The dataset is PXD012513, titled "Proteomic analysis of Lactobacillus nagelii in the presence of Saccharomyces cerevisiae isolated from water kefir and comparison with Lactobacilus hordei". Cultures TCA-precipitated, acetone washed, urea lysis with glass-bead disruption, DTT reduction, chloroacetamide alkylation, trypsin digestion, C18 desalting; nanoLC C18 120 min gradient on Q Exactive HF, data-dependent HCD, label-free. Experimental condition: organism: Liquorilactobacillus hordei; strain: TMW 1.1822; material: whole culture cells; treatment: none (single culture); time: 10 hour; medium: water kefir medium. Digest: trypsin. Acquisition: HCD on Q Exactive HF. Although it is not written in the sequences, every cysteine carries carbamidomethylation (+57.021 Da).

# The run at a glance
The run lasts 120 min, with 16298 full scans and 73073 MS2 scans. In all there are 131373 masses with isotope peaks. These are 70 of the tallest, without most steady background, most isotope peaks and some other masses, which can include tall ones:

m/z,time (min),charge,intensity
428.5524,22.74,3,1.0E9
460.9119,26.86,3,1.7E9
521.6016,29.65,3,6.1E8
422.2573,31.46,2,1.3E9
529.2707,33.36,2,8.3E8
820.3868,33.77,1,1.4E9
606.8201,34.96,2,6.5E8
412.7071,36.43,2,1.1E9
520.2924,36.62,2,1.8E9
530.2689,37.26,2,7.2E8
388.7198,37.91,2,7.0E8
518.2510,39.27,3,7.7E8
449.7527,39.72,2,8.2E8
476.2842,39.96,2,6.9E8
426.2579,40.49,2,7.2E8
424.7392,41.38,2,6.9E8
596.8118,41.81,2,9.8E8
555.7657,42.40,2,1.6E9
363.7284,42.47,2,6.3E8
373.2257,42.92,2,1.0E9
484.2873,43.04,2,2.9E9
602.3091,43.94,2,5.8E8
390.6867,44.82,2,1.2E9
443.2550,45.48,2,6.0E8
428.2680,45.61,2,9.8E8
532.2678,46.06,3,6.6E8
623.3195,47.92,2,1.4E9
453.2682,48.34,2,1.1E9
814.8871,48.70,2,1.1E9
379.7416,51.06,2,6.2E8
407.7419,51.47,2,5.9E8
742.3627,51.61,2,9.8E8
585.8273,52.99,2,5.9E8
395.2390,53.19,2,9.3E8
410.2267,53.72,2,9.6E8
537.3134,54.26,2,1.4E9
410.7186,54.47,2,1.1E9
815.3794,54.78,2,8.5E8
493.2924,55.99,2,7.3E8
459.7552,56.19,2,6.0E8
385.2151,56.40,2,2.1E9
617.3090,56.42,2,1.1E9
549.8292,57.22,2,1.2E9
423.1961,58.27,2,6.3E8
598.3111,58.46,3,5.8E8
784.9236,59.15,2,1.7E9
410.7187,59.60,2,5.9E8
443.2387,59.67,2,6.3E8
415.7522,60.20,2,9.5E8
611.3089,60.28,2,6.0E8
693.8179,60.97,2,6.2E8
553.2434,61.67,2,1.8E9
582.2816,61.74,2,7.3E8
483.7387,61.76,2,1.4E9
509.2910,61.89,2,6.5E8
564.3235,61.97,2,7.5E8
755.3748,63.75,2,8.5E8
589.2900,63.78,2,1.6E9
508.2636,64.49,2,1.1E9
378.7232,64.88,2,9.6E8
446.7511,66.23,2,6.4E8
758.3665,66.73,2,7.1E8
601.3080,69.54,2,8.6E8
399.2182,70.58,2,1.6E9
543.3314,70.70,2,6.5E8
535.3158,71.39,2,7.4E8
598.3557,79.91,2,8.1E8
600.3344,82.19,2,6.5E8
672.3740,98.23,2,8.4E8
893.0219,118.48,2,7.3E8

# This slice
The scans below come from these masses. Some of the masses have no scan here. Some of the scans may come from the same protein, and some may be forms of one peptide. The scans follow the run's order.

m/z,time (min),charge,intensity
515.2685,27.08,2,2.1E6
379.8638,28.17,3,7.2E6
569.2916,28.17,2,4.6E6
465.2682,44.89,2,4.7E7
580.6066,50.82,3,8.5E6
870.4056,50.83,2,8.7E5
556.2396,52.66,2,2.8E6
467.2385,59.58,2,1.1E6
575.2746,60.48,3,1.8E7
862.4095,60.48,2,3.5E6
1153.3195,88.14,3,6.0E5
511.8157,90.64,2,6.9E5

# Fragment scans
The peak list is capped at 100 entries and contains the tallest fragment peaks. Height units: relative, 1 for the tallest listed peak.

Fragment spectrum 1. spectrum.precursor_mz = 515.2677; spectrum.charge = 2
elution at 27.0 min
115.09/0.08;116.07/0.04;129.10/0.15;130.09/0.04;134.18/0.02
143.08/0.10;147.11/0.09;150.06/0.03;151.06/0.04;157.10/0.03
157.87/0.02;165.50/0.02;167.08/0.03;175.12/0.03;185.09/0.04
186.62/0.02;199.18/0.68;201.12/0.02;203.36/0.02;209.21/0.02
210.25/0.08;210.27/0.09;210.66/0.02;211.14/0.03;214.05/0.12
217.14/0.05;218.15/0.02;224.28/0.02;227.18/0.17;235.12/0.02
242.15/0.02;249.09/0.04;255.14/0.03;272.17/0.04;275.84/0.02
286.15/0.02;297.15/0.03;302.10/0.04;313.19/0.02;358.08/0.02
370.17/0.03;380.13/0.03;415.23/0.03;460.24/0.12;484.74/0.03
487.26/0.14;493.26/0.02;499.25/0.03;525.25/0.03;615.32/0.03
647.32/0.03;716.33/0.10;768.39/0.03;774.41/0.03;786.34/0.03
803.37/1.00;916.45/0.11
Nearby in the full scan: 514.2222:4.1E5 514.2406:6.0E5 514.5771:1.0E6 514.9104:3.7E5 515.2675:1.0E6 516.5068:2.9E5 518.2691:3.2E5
Putative peptide: IISNDNTPR (almost certain)
Protein: UvrABC system protein C (uvrC, A0A3S6QV63, Liquorilactobacillus hordei)
Assignments: 175.12 [y1]; 272.17 [y2]; 487.26 [y4]; 716.33 [y6]; 803.37 [y7]; 916.45 [y8]; 227.18 [b2]; 255.14 [y2-NH3]; 786.34 [y7-NH3]; 199.18 [a2]; 201.12 [IS internal]

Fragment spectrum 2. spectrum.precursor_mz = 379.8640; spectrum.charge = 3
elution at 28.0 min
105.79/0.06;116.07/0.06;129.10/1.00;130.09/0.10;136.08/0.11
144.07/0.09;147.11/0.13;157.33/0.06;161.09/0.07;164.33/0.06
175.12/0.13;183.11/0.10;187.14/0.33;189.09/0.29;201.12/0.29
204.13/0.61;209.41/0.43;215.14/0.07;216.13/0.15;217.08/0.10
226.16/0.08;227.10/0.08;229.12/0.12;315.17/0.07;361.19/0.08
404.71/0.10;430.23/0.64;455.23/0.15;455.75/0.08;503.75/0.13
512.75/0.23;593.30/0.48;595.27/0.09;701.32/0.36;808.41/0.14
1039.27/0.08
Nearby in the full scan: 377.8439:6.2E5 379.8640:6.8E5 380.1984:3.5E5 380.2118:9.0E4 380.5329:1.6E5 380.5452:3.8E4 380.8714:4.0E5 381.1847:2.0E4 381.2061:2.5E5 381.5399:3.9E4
Putative peptide: IDTSKYPEGK (almost certain)
Protein: Small conserved membrane protein (BSQ49_10780, A0A3Q8CMP1, Liquorilactobacillus hordei)
Assignments: 147.11 [y1]; 204.13 [y2]; 430.23 [y4]; 593.30 [y5]; 361.19 [y6++]; 808.41 [y7]; 404.71 [y7++]; 455.23 [y8++]; 512.75 [y9++]; 229.12 [b2]; 129.10 [y1-H2O]; 130.09 [y1-NH3]; 315.17 [y3-H2O]; 503.75 [y9-H2O++]; 201.12 [a2]; 161.09 [TS-CO internal]; 189.09 [TS internal]; 216.13 [SK internal]; 217.08 [DT internal]; 227.10 [PE internal]; 136.08 [immonium Y]

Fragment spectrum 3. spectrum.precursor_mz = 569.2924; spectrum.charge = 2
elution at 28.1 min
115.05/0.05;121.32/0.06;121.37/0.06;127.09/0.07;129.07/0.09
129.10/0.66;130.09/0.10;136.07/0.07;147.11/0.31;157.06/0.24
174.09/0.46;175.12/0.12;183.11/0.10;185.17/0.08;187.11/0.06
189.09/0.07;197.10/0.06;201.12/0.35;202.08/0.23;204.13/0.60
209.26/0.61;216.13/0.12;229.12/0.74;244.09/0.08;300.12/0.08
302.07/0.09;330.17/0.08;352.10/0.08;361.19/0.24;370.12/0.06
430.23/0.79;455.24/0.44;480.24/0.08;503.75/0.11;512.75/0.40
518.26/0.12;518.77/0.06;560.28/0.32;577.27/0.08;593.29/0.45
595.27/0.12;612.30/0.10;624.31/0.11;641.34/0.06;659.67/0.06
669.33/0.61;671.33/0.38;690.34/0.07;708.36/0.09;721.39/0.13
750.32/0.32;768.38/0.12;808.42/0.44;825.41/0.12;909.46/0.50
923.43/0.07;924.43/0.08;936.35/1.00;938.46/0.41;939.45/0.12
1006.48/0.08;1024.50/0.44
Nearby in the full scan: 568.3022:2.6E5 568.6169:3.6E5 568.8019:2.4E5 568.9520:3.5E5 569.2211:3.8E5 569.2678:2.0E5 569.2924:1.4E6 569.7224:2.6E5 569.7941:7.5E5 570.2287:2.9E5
Same neutral mass as scan 2, in a different charge state and at about the same time. Shared peaks include scan 2's b2, y1, y2, y4, y5, y7, y8++ and y9++.
Putative peptide: IDTSKYPEGK (almost certain)
Protein: Small conserved membrane protein (BSQ49_10780, A0A3Q8CMP1, Liquorilactobacillus hordei)
Assignments: 147.11 [y1]; 204.13 [y2]; 430.23 [y4]; 593.29 [y5]; 721.39 [y6]; 808.42 [y7]; 455.24 [y8++]; 1024.50 [y9]; 512.75 [y9++]; 229.12 [b2]; 330.17 [b3]; 708.36 [b6]; 129.10 [y1-H2O]; 130.09 [y1-NH3]; 187.11 [y2-NH3]; 1006.48 [y9-H2O]; 503.75 [y9-H2O++]; 690.34 [b6-H2O]; 201.12 [a2]; 189.09 [TS internal]; 216.13 [SK internal]; 480.24 [TSKY internal]; 136.07 [immonium Y]

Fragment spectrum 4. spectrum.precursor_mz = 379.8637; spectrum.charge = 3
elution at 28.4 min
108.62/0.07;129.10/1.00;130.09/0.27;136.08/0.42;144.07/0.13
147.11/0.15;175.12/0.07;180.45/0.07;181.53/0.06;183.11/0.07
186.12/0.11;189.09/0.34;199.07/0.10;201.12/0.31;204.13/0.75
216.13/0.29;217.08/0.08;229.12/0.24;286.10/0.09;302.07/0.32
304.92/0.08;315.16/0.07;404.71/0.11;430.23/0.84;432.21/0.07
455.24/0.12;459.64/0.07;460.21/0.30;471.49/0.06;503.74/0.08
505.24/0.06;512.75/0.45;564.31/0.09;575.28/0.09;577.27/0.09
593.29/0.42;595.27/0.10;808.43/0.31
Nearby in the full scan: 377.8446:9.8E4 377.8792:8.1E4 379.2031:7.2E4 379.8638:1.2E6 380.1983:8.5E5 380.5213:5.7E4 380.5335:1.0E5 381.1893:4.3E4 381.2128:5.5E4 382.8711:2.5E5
The same precursor as scan 2 and at about the same time. Shared peaks include scan 2's y1, y2, y4, y5, y7, y7++, y8++ and y9++.
Putative peptide: IDTSKYPEGK (almost certain)
Protein: Small conserved membrane protein (BSQ49_10780, A0A3Q8CMP1, Liquorilactobacillus hordei)
Assignments: 147.11 [y1]; 204.13 [y2]; 430.23 [y4]; 593.29 [y5]; 808.43 [y7]; 404.71 [y7++]; 455.24 [y8++]; 512.75 [y9++]; 229.12 [b2]; 129.10 [y1-H2O]; 130.09 [y1-NH3]; 186.12 [y2-H2O]; 315.16 [y3-H2O]; 575.28 [y5-H2O]; 503.74 [y9-H2O++]; 201.12 [a2]; 189.09 [TS internal]; 199.07 [DT-H2O internal]; 216.13 [SK internal]; 217.08 [DT internal]; 136.08 [immonium Y]

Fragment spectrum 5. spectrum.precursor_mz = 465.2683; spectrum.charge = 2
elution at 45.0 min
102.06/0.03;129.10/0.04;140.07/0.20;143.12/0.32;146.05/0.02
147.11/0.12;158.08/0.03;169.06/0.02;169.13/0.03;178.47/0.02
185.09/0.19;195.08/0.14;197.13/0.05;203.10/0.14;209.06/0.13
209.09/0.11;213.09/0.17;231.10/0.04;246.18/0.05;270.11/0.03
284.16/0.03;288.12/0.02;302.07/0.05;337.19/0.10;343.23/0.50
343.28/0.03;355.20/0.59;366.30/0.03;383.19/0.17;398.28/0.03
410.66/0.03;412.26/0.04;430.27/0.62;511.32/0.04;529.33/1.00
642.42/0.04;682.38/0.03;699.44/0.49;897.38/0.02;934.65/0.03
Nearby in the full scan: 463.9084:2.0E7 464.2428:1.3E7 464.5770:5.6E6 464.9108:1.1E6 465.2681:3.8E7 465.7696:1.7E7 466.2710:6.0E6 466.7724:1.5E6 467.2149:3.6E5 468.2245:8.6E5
Putative peptide: no peptide assigned

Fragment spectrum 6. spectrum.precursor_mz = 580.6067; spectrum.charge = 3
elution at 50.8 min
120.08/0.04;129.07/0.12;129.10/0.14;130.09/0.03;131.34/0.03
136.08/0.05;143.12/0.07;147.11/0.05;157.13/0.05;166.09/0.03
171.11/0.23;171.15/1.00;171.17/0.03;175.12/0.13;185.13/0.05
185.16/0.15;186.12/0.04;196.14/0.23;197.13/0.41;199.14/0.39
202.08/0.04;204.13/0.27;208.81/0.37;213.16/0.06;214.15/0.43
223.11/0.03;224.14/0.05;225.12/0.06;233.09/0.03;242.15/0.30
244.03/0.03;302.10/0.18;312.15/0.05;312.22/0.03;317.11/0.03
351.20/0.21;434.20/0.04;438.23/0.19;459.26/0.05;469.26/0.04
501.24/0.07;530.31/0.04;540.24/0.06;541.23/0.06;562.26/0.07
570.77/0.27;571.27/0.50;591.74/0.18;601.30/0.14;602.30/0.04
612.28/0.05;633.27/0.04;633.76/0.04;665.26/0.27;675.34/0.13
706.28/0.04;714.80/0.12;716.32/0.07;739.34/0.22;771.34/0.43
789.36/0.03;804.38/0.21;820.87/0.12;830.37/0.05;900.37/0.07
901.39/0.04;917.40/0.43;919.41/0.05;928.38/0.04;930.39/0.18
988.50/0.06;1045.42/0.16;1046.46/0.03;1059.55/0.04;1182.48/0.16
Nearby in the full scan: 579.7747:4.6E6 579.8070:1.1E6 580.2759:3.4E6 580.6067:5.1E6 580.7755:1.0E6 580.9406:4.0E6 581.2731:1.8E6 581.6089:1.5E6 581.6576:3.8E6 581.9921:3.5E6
Putative peptide: VVLVM[Oxidation]HDGENEYYR (almost certain)
Protein: LysR family transcriptional regulator (BSQ49_07125, A0A3Q8CCF3, Liquorilactobacillus hordei)
Assignments: 175.12 [y1]; 501.24 [y3]; 930.39 [y7]; 1045.42 [y8]; 1182.48 [y9]; 591.74 [y9++]; 665.26 [y10++]; 714.80 [y11++]; 771.34 [y12++]; 820.87 [y13++]; 199.14 [b2]; 312.22 [b3]; 612.28 [y4-H2O]; 706.28 [y11-NH3++]; 739.34 [y12-CH4SO++]; 171.15 [a2]; 302.10 [DGE internal]; 459.26 [VLVM[Oxidation] internal]; 136.08 [immonium Y]

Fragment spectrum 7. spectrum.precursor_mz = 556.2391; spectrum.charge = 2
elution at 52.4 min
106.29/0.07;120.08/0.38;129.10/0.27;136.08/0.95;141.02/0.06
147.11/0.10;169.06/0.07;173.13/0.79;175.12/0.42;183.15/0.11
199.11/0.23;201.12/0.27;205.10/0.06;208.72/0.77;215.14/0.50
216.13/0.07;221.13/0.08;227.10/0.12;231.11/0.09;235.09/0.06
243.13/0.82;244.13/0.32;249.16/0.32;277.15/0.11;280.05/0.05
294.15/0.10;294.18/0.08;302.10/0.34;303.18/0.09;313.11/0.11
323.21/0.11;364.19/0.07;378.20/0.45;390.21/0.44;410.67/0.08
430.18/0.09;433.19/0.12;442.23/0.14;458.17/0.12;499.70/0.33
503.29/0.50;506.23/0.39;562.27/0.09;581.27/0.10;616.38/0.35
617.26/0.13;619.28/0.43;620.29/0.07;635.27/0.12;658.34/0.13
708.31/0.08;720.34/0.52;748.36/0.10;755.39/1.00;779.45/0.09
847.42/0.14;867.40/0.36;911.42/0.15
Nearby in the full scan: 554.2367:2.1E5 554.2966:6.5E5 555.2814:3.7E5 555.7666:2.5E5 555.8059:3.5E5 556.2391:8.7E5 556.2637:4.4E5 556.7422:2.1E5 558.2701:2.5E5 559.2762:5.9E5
Putative peptide: no peptide assigned

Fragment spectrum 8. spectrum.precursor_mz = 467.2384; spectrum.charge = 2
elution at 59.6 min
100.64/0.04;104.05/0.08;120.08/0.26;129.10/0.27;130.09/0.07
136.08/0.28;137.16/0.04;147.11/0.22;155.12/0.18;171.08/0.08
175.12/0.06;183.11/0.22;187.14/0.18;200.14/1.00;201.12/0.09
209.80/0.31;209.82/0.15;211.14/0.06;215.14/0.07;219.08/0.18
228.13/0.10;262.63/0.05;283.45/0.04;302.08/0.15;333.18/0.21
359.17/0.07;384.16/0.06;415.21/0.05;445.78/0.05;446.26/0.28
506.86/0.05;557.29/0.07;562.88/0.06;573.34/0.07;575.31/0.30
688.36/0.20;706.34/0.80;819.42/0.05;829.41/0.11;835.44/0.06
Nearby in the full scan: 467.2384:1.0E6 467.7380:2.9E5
Putative peptide: NLMELGEK (almost certain)
Protein: UvrABC system protein C (uvrC, A0A3S6QV63, Liquorilactobacillus hordei)
Assignments: 147.11 [y1]; 333.18 [y3]; 446.26 [y4]; 575.31 [y5]; 706.34 [y6]; 819.42 [y7]; 228.13 [b2]; 359.17 [b3]; 129.10 [y1-H2O]; 130.09 [y1-NH3]; 557.29 [y5-H2O]; 200.14 [a2]; 104.05 [immonium M]

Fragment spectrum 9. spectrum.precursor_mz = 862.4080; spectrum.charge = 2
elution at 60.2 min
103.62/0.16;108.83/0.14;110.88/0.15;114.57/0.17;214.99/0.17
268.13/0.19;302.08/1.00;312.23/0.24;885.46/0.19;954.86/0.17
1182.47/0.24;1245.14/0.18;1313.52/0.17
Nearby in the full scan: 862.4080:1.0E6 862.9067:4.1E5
Putative peptide: VVLVMHDGENEYYR (about even)
Protein: LysR family transcriptional regulator (BSQ49_07125, A0A3Q8CCF3, Liquorilactobacillus hordei), if the peptide is right
Assignments: 1182.47 [y9]; 1313.52 [y10]; 312.23 [b3]

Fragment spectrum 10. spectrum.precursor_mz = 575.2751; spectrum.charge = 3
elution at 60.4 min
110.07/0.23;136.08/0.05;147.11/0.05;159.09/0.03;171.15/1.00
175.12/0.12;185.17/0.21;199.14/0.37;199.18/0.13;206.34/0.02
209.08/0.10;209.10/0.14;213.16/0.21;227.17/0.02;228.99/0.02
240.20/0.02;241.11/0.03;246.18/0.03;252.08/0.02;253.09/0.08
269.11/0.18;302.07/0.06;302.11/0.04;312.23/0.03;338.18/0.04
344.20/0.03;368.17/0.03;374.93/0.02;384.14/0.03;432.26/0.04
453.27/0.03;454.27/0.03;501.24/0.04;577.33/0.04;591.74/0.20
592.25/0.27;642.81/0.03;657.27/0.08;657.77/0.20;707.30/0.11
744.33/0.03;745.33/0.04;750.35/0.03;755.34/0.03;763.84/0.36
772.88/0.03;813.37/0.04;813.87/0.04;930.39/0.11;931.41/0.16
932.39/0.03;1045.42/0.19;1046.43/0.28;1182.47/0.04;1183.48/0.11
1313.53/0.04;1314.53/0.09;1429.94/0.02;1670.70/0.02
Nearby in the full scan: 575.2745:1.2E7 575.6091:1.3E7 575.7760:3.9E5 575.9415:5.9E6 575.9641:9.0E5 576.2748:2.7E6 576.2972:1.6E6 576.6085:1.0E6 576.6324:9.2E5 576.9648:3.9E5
Relative to scan 6, the neutral mass is about 15.99 Da lighter. Shared peaks include scan 6's b2, b3, y1, y3, y7, y8, y9 and y9++. Shifted by that mass, divided by the ion's charge: scan 6's y10++ to 657.27.
Putative peptide: VVLVMHDGENEYYR (almost certain)
Protein: LysR family transcriptional regulator (BSQ49_07125, A0A3Q8CCF3, Liquorilactobacillus hordei)
Assignments: 175.12 [y1]; 338.18 [y2]; 501.24 [y3]; 744.33 [y5]; 930.39 [y7]; 1045.42 [y8]; 1182.47 [y9]; 591.74 [y9++]; 1313.53 [y10]; 657.27 [y10++]; 199.14 [b2]; 312.23 [b3]; 171.15 [a2]; 185.17 [VL-CO internal]; 213.16 [VL internal]; 241.11 [MH-CO internal]; 253.09 [HD internal]; 269.11 [MH internal]; 344.20 [LVM internal]; 368.17 [VMH internal]; 384.14 [MHD internal]; 110.07 [immonium H]; 136.08 [immonium Y]; 592.25 [y9++ isotope]

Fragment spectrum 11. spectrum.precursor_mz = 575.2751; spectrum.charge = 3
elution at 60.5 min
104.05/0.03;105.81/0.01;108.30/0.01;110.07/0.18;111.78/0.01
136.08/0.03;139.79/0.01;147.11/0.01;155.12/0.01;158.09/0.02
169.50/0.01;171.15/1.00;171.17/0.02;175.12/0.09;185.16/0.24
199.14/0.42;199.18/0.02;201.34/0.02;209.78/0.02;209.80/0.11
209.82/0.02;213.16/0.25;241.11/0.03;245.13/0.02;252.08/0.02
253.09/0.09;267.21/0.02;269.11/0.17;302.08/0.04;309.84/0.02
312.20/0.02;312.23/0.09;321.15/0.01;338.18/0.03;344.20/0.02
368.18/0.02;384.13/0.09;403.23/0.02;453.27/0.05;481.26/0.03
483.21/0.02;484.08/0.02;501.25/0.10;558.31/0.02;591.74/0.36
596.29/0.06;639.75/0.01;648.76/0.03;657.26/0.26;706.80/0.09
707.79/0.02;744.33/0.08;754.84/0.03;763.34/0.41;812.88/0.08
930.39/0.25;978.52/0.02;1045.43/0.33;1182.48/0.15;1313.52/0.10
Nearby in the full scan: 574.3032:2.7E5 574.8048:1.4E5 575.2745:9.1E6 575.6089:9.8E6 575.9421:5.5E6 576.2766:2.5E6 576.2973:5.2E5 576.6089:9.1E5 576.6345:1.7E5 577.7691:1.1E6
Same precursor as scan 10 and at about the same time. Recurring here: scan 10's y3, y5, y7, y8, y9, y9++, y10 and y10++.
Putative peptide: VVLVMHDGENEYYR (almost certain)
Protein: LysR family transcriptional regulator (BSQ49_07125, A0A3Q8CCF3, Liquorilactobacillus hordei)
Assignments: 175.12 [y1]; 338.18 [y2]; 501.25 [y3]; 744.33 [y5]; 930.39 [y7]; 1045.43 [y8]; 1182.48 [y9]; 591.74 [y9++]; 1313.52 [y10]; 657.26 [y10++]; 706.80 [y11++]; 763.34 [y12++]; 812.88 [y13++]; 199.14 [b2]; 312.23 [b3]; 158.09 [y1-NH3]; 321.15 [y2-NH3]; 648.76 [y10-NH3++]; 754.84 [y12-NH3++]; 171.15 [a2]; 185.16 [VL-CO internal]; 213.16 [VL internal]; 241.11 [MH-CO internal]; 253.09 [HD internal]; 269.11 [MH internal]; 344.20 [LVM internal]; 368.18 [VMH internal]; 384.13 [MHD internal]; 481.26 [LVMH internal]; 483.21 [VMHD internal]; 104.05 [immonium M]; 110.07 [immonium H]; 136.08 [immonium Y]

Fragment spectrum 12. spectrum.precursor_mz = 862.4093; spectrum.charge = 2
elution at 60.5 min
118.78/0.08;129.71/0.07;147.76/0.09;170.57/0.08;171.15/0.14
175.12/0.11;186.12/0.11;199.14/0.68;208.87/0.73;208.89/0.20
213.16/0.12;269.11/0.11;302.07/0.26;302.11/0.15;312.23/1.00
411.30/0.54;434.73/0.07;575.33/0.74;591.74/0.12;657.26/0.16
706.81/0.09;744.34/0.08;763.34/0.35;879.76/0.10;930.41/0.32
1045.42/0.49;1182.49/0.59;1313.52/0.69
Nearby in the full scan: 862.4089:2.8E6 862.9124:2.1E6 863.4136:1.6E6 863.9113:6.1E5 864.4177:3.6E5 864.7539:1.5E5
The same neutral mass as scan 10, at another charge and at about the same time. The peaks in common include that scan's y1, y5, y7, y8, y9, y9++, y10 and y10++.
Putative peptide: VVLVMHDGENEYYR (almost certain)
Protein: LysR family transcriptional regulator (BSQ49_07125, A0A3Q8CCF3, Liquorilactobacillus hordei)
Assignments: 175.12 [y1]; 744.34 [y5]; 930.41 [y7]; 1045.42 [y8]; 1182.49 [y9]; 591.74 [y9++]; 1313.52 [y10]; 657.26 [y10++]; 763.34 [y12++]; 199.14 [b2]; 312.23 [b3]; 411.30 [b4]; 171.15 [a2]; 213.16 [VL internal]; 269.11 [MH internal]

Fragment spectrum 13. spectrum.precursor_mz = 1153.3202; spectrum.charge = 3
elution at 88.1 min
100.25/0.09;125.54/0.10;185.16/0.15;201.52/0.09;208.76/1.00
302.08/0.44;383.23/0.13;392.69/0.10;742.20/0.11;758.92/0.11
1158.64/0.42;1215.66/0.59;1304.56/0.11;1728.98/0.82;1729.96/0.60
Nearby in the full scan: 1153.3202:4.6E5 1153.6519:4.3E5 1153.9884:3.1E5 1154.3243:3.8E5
Putative peptide: unknown

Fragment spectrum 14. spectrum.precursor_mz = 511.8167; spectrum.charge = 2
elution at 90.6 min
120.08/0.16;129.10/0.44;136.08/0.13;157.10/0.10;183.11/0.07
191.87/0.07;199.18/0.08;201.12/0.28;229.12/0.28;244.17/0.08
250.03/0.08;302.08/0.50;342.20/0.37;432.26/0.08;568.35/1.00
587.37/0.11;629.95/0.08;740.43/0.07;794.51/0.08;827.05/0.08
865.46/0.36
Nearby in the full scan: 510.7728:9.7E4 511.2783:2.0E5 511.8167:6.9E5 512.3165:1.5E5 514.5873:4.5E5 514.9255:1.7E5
Putative peptide: LDLIPGIGPK (highly likely)
Protein: UvrABC system protein C (uvrC, A0A3S6QV63, Liquorilactobacillus hordei)
Assignments: 244.17 [y2]; 568.35 [y6]; 794.51 [y8]; 229.12 [b2]; 342.20 [b3]; 129.10 [y1-H2O]; 201.12 [a2]

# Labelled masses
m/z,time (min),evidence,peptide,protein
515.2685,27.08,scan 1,IISNDNTPR,uvrC
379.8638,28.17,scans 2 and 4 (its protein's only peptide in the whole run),IDTSKYPEGK,Small conserved membrane protein (A0A3Q8CMP1) (rests on one peptide)
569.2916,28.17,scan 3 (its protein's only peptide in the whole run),IDTSKYPEGK,Small conserved membrane protein (A0A3Q8CMP1) (rests on one peptide)
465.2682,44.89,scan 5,unassigned,-
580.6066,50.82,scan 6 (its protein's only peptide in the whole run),VVLVM[Oxidation]HDGENEYYR,LysR family transcriptional regulator (A0A3Q8CCF3) (rests on one peptide)
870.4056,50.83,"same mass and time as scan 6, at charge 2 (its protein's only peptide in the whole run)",VVLVM[Oxidation]HDGENEYYR,LysR family transcriptional regulator (A0A3Q8CCF3) (rests on one peptide)
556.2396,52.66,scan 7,unassigned,-
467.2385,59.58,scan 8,NLMELGEK,uvrC
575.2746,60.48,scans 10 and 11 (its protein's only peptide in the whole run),VVLVMHDGENEYYR,LysR family transcriptional regulator (A0A3Q8CCF3) (rests on one peptide)
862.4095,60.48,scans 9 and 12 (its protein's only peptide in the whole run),VVLVMHDGENEYYR,LysR family transcriptional regulator (A0A3Q8CCF3) (rests on one peptide)
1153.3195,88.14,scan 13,unassigned,-
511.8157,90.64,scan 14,LDLIPGIGPK,uvrC

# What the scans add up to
- Scans 1, 8 and 14: 3 peptides of UvrABC system protein C (uvrC, A0A3S6QV63, Liquorilactobacillus hordei). These scans cover residues 238-246, 336-343 and 539-548 of its 589 residues.